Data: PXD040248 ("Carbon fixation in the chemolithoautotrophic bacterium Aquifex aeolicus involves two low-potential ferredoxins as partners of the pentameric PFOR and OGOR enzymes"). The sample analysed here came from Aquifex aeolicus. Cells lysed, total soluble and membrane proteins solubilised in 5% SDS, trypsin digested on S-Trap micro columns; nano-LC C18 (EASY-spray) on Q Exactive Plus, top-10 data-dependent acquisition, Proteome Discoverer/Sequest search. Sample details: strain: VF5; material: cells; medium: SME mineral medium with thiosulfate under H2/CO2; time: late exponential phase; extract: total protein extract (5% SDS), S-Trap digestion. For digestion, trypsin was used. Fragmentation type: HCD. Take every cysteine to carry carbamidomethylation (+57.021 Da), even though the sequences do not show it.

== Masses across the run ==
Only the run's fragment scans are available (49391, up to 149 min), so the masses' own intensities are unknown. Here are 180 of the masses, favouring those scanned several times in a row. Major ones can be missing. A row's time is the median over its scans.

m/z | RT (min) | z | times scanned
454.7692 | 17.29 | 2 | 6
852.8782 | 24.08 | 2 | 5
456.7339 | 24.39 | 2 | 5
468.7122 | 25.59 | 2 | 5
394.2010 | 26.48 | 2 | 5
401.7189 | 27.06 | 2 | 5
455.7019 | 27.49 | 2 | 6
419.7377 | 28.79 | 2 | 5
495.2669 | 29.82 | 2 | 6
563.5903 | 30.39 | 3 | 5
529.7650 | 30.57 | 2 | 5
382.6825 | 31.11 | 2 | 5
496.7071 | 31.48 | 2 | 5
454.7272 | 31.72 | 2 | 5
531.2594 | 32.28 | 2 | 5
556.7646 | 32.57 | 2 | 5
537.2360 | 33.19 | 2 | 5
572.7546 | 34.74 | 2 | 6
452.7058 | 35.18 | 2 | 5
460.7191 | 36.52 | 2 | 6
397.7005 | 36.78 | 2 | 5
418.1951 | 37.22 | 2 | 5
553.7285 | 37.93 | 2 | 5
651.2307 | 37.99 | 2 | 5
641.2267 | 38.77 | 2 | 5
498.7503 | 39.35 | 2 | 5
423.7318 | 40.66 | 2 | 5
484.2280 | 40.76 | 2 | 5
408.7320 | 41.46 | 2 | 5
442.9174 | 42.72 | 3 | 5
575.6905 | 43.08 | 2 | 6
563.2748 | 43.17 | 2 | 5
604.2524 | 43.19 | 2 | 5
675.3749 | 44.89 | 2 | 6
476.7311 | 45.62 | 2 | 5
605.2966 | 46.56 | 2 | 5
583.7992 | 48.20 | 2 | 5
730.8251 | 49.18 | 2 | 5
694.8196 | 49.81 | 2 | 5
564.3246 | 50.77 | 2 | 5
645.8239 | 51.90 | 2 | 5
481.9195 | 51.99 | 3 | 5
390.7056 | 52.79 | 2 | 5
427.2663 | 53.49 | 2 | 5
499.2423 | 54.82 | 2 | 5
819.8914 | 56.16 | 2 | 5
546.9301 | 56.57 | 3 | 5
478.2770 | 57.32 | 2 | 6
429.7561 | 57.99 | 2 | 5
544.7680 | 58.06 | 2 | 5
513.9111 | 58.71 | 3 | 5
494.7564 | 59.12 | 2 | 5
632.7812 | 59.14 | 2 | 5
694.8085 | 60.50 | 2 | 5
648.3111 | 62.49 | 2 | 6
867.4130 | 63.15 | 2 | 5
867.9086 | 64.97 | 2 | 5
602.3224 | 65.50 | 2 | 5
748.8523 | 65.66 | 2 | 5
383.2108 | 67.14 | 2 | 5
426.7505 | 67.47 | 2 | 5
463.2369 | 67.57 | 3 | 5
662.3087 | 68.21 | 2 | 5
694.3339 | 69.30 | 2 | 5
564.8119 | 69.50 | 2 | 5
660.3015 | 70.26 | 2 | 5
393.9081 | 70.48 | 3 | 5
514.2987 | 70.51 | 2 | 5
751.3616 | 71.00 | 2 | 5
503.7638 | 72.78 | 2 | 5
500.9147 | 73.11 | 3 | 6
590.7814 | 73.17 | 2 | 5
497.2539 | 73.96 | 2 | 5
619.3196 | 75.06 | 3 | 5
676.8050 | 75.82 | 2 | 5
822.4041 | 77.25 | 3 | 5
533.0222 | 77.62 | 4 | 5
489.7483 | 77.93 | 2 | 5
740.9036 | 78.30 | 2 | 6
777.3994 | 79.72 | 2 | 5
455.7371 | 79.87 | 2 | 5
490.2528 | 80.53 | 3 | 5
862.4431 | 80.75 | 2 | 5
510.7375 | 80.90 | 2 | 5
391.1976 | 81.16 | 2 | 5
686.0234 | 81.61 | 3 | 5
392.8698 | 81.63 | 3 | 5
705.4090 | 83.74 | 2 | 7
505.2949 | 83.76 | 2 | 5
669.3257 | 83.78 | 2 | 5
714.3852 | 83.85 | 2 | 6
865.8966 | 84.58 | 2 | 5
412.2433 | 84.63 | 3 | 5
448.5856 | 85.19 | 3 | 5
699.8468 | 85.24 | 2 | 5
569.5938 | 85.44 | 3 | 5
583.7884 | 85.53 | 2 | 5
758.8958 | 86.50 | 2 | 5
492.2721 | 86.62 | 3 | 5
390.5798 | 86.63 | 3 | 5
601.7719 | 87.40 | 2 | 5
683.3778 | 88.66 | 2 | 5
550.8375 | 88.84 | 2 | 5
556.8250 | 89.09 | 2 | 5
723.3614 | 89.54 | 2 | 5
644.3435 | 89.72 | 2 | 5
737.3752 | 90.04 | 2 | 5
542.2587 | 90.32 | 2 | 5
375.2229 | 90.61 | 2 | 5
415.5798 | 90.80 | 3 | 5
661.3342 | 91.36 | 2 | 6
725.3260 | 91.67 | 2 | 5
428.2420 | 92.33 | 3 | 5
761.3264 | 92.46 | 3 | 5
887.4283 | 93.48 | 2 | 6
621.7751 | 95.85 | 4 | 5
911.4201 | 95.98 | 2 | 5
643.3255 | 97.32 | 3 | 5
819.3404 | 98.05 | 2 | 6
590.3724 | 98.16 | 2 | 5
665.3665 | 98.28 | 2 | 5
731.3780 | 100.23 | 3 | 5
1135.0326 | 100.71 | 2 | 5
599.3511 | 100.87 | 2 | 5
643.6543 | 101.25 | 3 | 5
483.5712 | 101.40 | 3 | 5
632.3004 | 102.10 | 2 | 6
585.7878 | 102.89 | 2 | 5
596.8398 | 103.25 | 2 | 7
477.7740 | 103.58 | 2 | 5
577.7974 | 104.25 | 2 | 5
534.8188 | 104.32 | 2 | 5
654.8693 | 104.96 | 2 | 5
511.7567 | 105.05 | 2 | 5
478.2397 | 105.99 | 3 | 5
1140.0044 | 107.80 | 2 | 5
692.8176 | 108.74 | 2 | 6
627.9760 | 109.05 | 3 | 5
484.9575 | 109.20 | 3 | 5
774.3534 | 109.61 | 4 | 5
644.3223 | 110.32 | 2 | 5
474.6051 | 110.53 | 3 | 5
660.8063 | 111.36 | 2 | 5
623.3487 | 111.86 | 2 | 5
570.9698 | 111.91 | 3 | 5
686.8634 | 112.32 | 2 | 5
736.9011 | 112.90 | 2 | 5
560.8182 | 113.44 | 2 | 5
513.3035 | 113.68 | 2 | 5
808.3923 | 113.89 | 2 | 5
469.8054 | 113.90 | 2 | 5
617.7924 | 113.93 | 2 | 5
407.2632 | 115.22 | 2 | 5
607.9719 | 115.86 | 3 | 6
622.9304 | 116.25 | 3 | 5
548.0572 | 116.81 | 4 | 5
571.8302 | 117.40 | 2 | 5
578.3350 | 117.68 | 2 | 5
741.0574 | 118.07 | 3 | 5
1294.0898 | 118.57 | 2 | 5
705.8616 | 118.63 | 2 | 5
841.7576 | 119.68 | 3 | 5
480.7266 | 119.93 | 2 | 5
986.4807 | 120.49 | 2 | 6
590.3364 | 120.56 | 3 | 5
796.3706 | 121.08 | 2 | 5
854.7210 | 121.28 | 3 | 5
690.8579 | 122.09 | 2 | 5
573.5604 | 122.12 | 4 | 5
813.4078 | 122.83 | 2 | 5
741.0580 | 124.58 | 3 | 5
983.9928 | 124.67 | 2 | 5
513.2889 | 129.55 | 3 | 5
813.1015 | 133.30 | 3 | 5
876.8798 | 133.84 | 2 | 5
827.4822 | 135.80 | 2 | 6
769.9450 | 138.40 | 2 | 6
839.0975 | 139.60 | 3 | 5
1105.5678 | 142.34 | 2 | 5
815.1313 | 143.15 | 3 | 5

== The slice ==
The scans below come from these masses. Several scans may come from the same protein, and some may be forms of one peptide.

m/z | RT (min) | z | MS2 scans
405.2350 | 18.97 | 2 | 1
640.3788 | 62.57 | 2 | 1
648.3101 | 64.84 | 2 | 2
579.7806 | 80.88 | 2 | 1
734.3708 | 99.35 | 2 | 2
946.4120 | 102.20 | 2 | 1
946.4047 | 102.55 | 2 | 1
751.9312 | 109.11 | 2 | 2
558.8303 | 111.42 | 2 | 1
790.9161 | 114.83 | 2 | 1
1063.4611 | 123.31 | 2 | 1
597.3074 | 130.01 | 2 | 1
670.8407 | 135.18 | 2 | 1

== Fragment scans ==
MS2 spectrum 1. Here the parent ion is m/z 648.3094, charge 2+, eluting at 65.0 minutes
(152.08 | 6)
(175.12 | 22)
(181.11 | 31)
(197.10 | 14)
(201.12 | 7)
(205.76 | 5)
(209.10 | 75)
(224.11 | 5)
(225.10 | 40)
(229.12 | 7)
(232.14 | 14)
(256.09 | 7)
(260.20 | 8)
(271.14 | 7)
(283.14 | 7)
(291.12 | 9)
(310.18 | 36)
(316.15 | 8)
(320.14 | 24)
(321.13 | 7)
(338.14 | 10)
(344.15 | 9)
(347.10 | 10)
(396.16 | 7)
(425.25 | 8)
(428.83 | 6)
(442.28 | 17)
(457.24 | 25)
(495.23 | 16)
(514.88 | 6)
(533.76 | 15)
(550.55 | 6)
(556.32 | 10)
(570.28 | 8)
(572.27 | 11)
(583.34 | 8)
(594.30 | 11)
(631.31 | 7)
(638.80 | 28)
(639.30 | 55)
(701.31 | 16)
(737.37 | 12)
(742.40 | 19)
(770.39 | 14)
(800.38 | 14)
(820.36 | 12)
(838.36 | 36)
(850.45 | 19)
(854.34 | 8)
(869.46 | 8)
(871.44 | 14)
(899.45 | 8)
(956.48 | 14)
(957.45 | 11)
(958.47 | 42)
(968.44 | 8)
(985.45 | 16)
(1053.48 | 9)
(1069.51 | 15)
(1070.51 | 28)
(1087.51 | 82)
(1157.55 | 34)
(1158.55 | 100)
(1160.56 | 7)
Matched peaks:
y1: 175.12
y2: 232.14
y4: 442.28
y5: 556.32
y6: 742.40
y7: 871.44
y8: 958.47
y9: 1087.51
y10: 1158.55
b2: 209.10
b3: 338.14
b7: 854.34
y4-NH3: 425.25
y9-H2O: 1069.51
b3-H2O: 320.14
a2: 181.11
p-H2O++: 639.30
Peptide matches: {"HAESEWNPIGR": 0.99}

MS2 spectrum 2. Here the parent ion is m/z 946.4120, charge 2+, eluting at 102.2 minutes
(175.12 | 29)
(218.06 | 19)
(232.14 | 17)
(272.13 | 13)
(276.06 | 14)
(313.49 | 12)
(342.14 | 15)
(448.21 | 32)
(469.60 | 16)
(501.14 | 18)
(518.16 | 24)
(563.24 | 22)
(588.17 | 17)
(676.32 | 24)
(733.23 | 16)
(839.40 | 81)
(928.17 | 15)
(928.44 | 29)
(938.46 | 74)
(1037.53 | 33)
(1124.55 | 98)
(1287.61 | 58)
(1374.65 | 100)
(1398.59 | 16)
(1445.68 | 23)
Matched peaks:
y1: 175.12
y2: 232.14
y4: 448.21
y5: 563.24
y6: 676.32
y7: 839.40
y8: 938.46
y9: 1037.53
y10: 1124.55
y11: 1287.61
y12: 1374.65
y13: 1445.68
b2: 218.06
b5: 518.16
b5-NH3: 501.14
b6-NH3: 588.17
int(CD): 276.06
Peptide matches: {"GCDNASYSVVYLDSEGR": 0.99}

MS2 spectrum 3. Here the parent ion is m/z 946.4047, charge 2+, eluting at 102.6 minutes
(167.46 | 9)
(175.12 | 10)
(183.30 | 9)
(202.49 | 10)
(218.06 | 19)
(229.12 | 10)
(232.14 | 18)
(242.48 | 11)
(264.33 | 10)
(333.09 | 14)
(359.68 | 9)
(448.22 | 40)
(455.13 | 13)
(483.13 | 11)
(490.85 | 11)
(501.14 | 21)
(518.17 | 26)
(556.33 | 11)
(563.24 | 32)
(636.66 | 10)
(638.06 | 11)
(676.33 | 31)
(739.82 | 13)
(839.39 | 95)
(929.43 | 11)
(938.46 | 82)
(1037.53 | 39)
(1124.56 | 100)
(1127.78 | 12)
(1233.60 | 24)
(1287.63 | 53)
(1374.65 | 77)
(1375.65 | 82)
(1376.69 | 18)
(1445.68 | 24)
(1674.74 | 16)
Same precursor as scan 2 and at about the same time. Shared peaks include scan 2's y6, y7, y8, y9, y10, y11, y12 and y13.
Matched peaks:
y1: 175.12
y2: 232.14
y4: 448.22
y5: 563.24
y6: 676.33
y7: 839.39
y8: 938.46
y9: 1037.53
y10: 1124.56
y11: 1287.63
y12: 1374.65
y13: 1445.68
y15: 1674.74
b2: 218.06
b3: 333.09
b5: 518.17
b5-NH3: 501.14
int(LD): 229.12
y12 13C: 1375.65
Peptide matches: {"GCDNASYSVVYLDSEGR": 0.90}

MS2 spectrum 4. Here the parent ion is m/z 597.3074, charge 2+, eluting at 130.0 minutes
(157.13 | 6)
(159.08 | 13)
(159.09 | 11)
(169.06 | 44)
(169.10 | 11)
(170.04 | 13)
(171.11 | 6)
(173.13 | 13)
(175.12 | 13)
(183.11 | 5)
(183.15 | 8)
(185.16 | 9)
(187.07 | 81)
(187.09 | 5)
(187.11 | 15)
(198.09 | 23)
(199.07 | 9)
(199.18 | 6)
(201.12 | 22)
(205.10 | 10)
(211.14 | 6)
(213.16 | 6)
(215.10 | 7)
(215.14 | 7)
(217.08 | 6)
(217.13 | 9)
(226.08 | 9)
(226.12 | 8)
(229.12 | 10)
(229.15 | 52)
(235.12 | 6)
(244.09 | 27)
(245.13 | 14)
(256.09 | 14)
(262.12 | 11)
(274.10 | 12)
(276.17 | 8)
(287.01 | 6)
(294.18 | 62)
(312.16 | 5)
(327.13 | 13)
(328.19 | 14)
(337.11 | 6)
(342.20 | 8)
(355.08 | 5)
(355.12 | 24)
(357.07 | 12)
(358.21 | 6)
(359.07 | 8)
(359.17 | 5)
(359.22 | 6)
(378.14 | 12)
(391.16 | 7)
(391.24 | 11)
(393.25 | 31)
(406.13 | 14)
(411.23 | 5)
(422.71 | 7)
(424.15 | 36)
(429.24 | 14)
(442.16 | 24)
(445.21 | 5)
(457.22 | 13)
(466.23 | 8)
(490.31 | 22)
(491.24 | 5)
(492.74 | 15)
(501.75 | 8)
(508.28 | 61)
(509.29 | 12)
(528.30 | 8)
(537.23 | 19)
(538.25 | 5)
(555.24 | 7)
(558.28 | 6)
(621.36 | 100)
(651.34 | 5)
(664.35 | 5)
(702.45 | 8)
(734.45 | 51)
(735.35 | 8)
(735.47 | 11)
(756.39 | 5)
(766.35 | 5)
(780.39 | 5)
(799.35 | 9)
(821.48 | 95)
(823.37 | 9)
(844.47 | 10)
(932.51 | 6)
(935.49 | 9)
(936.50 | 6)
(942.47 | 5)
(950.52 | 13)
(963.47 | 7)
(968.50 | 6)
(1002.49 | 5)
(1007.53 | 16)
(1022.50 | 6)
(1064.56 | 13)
Matched peaks:
y2: 294.18
y3: 393.25
y4: 508.28
y5: 621.36
y6: 734.45
y7: 821.48
y8: 950.52
y9: 1007.53
y10: 1064.56
b2: 187.07
b3: 244.09
y2-H2O: 276.17
y6-NH3++: 359.22
y8-H2O: 932.51
b2-H2O: 169.06
b3-H2O: 226.08
b4-H2O: 355.12
b5-H2O: 442.16
b6-H2O: 555.24
a2: 159.08
int(SL-CO): 173.13
int(SL-H2O): 183.11
int(DV-CO): 187.11
int(ES-H2O): 199.07
int(SL): 201.12
int(DV): 215.10
int(ES): 217.08
int(LD): 229.12
int(LDV): 328.19
int(LLD): 342.20
int(SLLD): 429.24
Peptide matches: {"EGGESLLDVFK": 0.99}

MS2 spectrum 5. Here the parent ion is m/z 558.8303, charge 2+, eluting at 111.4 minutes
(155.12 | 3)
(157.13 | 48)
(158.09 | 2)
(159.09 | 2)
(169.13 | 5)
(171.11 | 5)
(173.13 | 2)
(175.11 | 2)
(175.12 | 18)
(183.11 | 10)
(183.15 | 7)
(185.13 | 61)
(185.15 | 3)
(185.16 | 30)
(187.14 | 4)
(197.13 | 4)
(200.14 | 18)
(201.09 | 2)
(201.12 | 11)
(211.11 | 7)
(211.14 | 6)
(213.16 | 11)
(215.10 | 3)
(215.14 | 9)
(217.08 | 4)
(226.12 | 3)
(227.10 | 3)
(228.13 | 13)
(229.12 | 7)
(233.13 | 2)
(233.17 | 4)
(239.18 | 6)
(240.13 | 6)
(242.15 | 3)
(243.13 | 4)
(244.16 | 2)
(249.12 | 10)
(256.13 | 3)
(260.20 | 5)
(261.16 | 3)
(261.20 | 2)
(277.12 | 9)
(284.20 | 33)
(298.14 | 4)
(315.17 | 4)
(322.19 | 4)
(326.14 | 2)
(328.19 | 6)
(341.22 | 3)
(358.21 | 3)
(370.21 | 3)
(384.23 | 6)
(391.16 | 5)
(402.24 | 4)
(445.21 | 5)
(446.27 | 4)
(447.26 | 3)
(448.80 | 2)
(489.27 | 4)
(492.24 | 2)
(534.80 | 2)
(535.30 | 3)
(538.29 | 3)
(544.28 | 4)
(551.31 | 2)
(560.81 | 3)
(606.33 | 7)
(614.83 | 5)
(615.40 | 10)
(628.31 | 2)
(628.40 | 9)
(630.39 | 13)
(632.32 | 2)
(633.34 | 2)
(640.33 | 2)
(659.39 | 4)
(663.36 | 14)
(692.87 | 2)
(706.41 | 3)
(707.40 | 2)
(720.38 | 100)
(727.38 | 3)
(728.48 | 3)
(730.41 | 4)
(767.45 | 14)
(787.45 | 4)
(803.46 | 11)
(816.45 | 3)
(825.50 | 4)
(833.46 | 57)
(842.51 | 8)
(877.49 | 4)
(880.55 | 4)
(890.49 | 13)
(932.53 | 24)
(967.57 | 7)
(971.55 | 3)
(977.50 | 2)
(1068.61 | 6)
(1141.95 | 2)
Matched peaks: none
Peptide matches: no peptide assigned

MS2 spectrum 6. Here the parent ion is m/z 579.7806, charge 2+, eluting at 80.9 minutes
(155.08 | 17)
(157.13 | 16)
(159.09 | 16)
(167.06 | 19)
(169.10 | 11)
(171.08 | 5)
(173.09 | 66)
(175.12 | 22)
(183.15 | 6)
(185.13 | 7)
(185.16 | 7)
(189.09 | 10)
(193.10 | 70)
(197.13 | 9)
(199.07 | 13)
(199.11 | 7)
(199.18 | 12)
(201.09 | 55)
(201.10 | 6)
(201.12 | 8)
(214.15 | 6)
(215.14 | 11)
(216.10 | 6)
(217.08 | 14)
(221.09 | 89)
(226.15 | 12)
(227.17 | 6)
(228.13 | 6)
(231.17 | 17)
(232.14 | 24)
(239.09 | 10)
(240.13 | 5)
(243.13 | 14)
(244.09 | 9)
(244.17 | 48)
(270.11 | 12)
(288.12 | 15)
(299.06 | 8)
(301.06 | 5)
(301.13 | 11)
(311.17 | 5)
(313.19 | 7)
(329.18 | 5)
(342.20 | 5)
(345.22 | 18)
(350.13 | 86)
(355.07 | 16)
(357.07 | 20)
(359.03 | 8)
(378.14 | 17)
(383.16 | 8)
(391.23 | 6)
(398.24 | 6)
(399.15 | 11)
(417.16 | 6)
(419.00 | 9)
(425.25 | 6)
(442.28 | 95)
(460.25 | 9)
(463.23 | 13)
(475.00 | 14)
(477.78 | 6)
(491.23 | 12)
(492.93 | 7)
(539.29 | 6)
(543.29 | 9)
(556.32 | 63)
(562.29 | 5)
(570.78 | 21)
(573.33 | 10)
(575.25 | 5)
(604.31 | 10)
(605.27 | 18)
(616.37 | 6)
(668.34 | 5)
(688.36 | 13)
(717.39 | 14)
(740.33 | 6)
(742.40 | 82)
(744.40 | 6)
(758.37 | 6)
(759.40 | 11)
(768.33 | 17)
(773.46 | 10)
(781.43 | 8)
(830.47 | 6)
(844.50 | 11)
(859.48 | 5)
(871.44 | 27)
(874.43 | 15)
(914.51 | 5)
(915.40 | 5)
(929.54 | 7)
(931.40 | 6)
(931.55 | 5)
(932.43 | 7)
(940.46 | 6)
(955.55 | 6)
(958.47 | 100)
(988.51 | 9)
Relative to scan 1, the neutral mass is about 137.06 Da lighter. The peaks in common include that scan's y1, y2, y4, y5, y6, y7 and y8. Shifted by that mass: scan 1's b3 to 201.09 (b2 here).
Matched peaks:
y1: 175.12
y2: 232.14
y3: 345.22
y4: 442.28
y5: 556.32
y6: 742.40
y7: 871.44
y8: 958.47
b2: 201.09
b3: 288.12
b4: 417.16
y4-NH3: 425.25
y5-NH3: 539.29
y8-H2O: 940.46
b3-H2O: 270.11
b4-H2O: 399.15
a2: 173.09
imm W: 159.09
Peptide matches: {"AESEWNPIGR": 0.99}

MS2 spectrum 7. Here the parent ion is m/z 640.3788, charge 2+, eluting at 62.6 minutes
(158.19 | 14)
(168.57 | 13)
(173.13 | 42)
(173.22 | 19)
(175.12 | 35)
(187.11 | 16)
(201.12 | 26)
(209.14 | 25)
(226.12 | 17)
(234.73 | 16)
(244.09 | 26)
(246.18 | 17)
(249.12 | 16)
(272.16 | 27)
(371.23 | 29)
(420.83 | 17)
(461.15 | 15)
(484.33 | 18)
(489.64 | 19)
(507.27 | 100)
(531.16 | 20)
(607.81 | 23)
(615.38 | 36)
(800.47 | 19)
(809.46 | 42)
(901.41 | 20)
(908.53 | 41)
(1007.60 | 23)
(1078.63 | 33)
Matched peaks:
y1: 175.12
y4: 484.33
y7: 809.46
y8: 908.53
y9: 1007.60
y10: 1078.63
b2: 201.12
b3: 272.16
b4: 371.23
a2: 173.13
int(VS): 187.11
Peptide matches: {"TVAVVSHTVPIR with an M+1 precursor": 0.99}

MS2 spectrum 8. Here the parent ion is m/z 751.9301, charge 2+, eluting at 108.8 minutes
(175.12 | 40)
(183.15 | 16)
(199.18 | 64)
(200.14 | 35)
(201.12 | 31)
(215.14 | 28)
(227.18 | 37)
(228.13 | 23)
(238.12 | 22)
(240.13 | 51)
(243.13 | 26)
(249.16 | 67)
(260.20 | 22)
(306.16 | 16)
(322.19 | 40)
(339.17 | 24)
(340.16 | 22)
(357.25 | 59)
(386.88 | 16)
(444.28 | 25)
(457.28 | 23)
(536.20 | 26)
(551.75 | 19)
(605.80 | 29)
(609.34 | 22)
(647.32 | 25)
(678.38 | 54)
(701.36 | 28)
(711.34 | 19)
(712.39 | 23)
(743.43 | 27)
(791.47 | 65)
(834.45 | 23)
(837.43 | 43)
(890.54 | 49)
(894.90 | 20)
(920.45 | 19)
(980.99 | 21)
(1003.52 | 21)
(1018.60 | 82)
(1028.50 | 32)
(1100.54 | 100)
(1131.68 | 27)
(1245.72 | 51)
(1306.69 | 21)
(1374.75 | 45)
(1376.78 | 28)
Matched peaks:
y2: 260.20
y3: 357.25
y4: 444.28
y6: 678.38
y7: 791.47
y8: 890.54
y9: 1018.60
y10: 1131.68
y11: 1245.72
y12: 1374.75
b2-H2O: 240.13
p-NH3++: 743.43
Peptide matches: {"KENIQVLFSSPLK": 0.99}
Apparently also in the isolation window: ALHISSPQNPTGTLYSPETLK (3+, m/z 752.06): b3 322.19, b6 609.34, b8 834.45, y12 1306.69

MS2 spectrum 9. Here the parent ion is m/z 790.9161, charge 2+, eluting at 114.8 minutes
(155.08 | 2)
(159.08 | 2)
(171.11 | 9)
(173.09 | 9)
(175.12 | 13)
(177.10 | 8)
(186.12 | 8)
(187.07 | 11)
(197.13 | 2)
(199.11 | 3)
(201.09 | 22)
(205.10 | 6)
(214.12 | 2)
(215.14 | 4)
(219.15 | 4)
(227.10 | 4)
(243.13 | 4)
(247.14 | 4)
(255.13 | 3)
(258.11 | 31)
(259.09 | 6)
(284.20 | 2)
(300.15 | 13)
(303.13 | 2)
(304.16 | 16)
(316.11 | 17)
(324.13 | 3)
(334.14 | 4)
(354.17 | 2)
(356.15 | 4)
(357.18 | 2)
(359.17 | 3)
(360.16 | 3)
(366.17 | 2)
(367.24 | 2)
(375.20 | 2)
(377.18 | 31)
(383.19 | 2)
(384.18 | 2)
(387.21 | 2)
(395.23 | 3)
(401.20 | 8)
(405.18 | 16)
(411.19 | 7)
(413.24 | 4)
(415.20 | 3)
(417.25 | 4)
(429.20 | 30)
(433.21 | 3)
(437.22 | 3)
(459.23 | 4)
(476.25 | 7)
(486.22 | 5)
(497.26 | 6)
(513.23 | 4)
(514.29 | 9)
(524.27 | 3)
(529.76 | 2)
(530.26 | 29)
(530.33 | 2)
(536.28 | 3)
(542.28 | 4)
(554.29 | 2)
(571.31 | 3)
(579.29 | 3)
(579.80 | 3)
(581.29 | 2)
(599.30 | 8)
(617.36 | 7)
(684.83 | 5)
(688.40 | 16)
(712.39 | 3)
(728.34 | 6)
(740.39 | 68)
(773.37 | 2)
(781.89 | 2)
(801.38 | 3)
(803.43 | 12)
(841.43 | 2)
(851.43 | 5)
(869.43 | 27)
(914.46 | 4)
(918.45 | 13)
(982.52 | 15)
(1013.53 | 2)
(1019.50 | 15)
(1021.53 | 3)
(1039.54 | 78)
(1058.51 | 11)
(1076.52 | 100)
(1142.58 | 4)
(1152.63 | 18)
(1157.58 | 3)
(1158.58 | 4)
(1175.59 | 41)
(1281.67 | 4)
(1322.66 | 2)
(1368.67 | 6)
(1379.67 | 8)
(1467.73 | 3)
Matched peaks:
y1: 175.12
y2: 304.16
y4: 530.26
y6: 740.39
y7: 869.43
y8: 982.52
y9: 1039.54
y10: 1152.63
y11: 1281.67
y13: 1467.73
b2: 171.11
b3: 300.15
b4: 429.20
b5: 542.28
b6: 599.30
b7: 712.39
b8: 841.43
y4-NH3: 513.23
y7-H2O: 851.43
y9-H2O: 1021.53
b4-H2O: 411.19
b5-H2O: 524.27
b6-H2O: 581.29
a4: 401.20
a5: 514.29
a6: 571.31
int(IGL): 284.20
int(GEE): 316.11
int(PEE): 356.15
int(EIGL): 413.24
Peptide matches: {"IGEEIGLEPIPEER": 0.90}

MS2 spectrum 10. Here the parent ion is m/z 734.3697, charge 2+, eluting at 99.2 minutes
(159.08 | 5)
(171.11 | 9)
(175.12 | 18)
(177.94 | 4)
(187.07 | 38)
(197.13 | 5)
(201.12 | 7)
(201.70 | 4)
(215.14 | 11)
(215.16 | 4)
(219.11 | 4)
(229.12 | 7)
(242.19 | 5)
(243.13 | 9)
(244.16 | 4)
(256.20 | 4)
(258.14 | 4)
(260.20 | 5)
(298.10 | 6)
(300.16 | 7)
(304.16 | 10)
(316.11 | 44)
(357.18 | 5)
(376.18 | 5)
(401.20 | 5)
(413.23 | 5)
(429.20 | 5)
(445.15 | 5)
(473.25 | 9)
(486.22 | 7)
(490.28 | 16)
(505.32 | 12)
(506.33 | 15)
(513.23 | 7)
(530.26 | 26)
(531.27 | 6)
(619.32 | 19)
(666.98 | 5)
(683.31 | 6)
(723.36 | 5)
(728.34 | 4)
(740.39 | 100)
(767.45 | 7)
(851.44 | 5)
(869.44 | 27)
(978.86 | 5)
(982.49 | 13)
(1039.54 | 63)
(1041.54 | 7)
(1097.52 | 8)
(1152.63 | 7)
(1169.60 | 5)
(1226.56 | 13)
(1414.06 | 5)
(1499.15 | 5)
Relative to scan 9, this peptide measures about 113.09 Da lighter. Shared peaks include scan 9's y1, y2, y4, y6, y7, y9 and y10. Moved by the same mass: that scan's b4 to 316.11 (b3 here), b5 to 429.20 (b4 here), b6 to 486.22 (b5 here), b8 to 728.34 (b7 here).
Matched peaks:
y1: 175.12
y2: 304.16
y4: 530.26
y6: 740.39
y7: 869.44
y9: 1039.54
y10: 1152.63
b2: 187.07
b3: 316.11
b4: 429.20
b5: 486.22
b7: 728.34
y4-NH3: 513.23
y6-NH3: 723.36
b3-H2O: 298.10
a2: 159.08
a4: 401.20
int(IG): 171.11
int(EI-CO): 215.14
int(EI): 243.13
int(EIG): 300.16
Peptide matches: {"GEEIGLEPIPEER": 0.99}

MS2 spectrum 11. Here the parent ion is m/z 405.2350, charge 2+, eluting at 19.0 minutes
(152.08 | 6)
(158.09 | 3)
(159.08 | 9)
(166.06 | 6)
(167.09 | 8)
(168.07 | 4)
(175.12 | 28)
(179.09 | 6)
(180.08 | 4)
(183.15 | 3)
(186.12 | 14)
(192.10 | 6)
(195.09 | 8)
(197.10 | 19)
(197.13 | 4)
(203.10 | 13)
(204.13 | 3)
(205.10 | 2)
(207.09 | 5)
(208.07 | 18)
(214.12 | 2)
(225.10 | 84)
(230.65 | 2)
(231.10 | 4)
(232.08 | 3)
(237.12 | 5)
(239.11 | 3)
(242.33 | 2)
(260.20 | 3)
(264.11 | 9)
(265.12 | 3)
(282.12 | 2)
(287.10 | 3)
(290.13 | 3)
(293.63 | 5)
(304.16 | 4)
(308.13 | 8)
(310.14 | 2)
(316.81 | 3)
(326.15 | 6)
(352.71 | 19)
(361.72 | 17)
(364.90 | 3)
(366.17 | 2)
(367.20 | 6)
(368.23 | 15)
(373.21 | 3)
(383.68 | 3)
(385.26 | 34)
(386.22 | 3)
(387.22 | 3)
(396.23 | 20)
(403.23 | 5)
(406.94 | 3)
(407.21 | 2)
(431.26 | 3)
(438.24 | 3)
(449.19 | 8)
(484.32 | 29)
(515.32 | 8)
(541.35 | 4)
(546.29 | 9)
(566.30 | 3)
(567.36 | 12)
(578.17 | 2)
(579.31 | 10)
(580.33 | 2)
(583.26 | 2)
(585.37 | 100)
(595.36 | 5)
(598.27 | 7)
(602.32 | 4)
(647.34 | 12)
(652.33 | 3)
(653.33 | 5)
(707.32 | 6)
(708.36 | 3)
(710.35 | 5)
Matched peaks:
y1: 175.12
y3: 385.26
y4: 484.32
y5: 585.37
y6++: 361.72
b2: 225.10
b3: 326.15
y1-NH3: 158.09
y3-NH3: 368.23
y5-H2O: 567.36
y6-H2O++: 352.71
b2-H2O: 207.09
b3-H2O: 308.13
a2: 197.10
p-H2O++: 396.23
int(VP): 197.13
int(HT): 239.11
Peptide matches: {"SHTVPIR": 0.98}

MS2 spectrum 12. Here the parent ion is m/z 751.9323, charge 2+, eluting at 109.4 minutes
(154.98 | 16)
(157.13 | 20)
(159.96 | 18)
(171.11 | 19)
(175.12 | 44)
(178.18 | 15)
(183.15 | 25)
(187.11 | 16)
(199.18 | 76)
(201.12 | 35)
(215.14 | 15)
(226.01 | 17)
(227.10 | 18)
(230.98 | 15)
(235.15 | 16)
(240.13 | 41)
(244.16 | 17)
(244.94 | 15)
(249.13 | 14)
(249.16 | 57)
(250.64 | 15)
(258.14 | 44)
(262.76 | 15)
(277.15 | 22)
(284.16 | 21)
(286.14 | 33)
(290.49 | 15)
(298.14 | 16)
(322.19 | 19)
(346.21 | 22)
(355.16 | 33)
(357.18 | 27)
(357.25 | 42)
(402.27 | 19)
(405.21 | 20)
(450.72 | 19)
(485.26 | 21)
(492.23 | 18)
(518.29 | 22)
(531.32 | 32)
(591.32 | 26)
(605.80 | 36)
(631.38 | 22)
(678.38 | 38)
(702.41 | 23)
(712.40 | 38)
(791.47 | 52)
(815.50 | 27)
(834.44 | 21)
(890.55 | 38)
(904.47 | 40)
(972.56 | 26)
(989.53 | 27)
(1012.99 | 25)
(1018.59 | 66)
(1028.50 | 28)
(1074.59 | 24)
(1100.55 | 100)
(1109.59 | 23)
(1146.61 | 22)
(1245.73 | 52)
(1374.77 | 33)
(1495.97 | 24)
The same precursor as scan 8. Shared peaks include scan 8's y3, y6, y7, y8, y9, y11 and y12.
Matched peaks:
y3: 357.25
y5: 531.32
y6: 678.38
y7: 791.47
y8: 890.55
y9: 1018.59
y11: 1245.73
y12: 1374.77
b2: 258.14
b4: 485.26
b6: 712.40
b8: 972.56
b10: 1146.61
b2-H2O: 240.13
b3-NH3: 355.16
int(ENI): 357.18
Peptide matches: {"KENIQVLFSSPLK": 0.99}

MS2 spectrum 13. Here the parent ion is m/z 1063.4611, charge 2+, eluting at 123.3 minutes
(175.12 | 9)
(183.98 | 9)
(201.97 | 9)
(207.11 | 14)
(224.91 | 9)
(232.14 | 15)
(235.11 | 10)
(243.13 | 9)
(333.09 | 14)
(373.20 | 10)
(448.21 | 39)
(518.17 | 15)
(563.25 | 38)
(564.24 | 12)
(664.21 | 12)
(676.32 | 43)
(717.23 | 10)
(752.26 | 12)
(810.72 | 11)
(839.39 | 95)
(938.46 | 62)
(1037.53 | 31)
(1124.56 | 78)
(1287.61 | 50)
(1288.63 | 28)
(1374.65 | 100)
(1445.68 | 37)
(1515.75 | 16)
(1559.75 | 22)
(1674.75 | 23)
Against scan 2, the neutral mass is about 234.10 Da heavier. Recurring here: scan 2's y6, y7, y8, y9, y10, y11, y12 and y13. Moved by the same mass: that scan's b5 to 752.26 (b7 here).
Matched peaks:
y1: 175.12
y2: 232.14
y4: 448.21
y5: 563.25
y6: 676.32
y7: 839.39
y8: 938.46
y9: 1037.53
y10: 1124.56
y11: 1287.61
y12: 1374.65
y13: 1445.68
y14: 1559.75
y15: 1674.75
b2: 235.11
b7: 752.26
b6-NH3: 664.21
a2: 207.11
int(GCD): 333.09
Peptide matches: {"SFGCDNASYSVVYLDSEGR": 0.99}

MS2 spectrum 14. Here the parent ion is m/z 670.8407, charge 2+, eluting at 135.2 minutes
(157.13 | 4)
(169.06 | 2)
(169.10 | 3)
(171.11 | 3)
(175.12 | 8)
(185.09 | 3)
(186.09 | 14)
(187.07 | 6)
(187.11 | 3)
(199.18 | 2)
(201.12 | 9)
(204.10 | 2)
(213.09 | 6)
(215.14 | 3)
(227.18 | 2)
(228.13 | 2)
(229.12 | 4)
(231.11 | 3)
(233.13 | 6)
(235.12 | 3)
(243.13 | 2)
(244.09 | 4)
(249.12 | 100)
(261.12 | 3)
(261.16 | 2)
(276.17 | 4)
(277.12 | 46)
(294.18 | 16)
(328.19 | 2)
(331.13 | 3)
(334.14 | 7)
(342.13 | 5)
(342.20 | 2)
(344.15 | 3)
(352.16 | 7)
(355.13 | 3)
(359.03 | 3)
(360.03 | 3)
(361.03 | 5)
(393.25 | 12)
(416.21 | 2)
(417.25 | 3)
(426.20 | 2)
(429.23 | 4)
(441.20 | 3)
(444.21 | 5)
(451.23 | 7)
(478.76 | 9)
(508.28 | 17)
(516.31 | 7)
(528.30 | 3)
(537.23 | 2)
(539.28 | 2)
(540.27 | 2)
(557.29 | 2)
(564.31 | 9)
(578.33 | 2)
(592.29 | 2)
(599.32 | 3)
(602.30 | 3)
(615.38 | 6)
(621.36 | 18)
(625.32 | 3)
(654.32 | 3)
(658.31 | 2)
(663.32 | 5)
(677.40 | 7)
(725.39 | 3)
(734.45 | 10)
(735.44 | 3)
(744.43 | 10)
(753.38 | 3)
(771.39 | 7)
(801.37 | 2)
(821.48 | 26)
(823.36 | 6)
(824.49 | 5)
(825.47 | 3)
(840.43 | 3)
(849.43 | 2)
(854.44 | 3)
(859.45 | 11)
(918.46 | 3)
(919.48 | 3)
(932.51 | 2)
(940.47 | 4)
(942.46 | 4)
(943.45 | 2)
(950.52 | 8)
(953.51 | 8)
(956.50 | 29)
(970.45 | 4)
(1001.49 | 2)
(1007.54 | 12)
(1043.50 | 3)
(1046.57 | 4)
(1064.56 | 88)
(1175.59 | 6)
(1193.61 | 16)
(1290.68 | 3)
Compared with scan 4, the neutral mass is about 147.07 Da heavier. Recurring here: scan 4's y3, y4, y5, y6, y7, y8, y9 and y10. Moved by the same mass: scan 4's b2 to 334.14 (b3 here).
Matched peaks:
y2: 294.18
y3: 393.25
y4: 508.28
y5: 621.36
y6: 734.45
y7: 821.48
y8: 950.52
y9: 1007.54
y10: 1064.56
y11: 1193.61
b2: 277.12
b3: 334.14
y2-H2O: 276.17
y8-H2O: 932.51
y11-H2O: 1175.59
a2: 249.12
int(EG-H2O): 169.06
int(EG): 187.07
int(LL-CO): 199.18
int(SL): 201.12
int(LL): 227.18
int(LD): 229.12
int(EGG): 244.09
int(LDV): 328.19
int(GGES): 331.13
int(LLD): 342.20
int(SLLD): 429.23
Peptide matches: {"FEGGESLLDVFK": 0.99}
Apparently also in the isolation window: VDHVLLFEVPDEVVIER (3+, m/z 670.03): y1 175.12, b3 352.16, y3 417.25, b4 451.23, y4 516.31, b5 564.31, y5 615.38, b6 677.40, y6 744.43, y7 859.45, b8 953.51, y8 956.50

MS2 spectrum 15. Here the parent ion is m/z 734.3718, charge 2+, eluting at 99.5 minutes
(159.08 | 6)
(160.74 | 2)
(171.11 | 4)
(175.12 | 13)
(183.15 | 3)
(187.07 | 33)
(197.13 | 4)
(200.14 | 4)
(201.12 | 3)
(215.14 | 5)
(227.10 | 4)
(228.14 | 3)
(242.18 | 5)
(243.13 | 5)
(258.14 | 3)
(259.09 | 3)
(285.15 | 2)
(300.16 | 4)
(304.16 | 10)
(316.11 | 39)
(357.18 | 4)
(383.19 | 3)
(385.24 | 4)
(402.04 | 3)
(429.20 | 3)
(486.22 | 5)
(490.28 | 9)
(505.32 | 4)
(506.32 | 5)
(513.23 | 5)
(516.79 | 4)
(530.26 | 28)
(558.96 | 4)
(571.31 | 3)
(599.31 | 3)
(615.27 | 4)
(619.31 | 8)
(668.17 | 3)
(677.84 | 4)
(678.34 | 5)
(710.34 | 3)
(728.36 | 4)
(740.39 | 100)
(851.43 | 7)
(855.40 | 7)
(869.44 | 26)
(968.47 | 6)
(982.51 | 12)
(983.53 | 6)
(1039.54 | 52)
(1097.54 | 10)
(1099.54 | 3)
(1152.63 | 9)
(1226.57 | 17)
The same precursor as scan 10 and at about the same time. Recurring here: that scan's b5, y1, y2, y4, y6, y7, y9 and y10.
Matched peaks:
y1: 175.12
y2: 304.16
y4: 530.26
y6: 740.39
y7: 869.44
y8: 982.51
y9: 1039.54
y10: 1152.63
b2: 187.07
b3: 316.11
b4: 429.20
b5: 486.22
b6: 599.31
y4-NH3: 513.23
y7-H2O: 851.43
b7-H2O: 710.34
a2: 159.08
int(IG): 171.11
int(EI-CO): 215.14
int(EP): 227.10
int(EI): 243.13
int(EE): 259.09
int(EIG): 300.16
Peptide matches: {"GEEIGLEPIPEER": 0.99}

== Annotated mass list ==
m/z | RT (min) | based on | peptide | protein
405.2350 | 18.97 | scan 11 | SHTVPIR | pgmA
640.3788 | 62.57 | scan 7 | TVAVVSHTVPIR with an M+1 precursor | pgmA
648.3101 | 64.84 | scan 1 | HAESEWNPIGR | pgmA
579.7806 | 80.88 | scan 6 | AESEWNPIGR | pgmA
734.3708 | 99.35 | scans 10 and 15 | GEEIGLEPIPEER | pgmA
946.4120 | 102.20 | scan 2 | GCDNASYSVVYLDSEGR | pgmA
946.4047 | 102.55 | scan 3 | GCDNASYSVVYLDSEGR | pgmA
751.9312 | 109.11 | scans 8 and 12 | KENIQVLFSSPLK | pgmA
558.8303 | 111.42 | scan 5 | unknown | -
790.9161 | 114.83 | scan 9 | IGEEIGLEPIPEER | pgmA
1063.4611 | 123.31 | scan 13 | SFGCDNASYSVVYLDSEGR | pgmA
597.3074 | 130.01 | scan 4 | EGGESLLDVFK | pgmA
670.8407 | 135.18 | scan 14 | FEGGESLLDVFK | pgmA

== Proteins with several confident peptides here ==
- Scans 1, 2, 3, 4, 6, 7, 8, 9, 10, 11, 12, 13, 14 and 15: 11 peptides of Phosphoglycerate mutase (pgmA, O67797). These scans cover residues 9-19, 45-57, 66-79, 116-127, 144-155 and 171-189 of its 212 residues.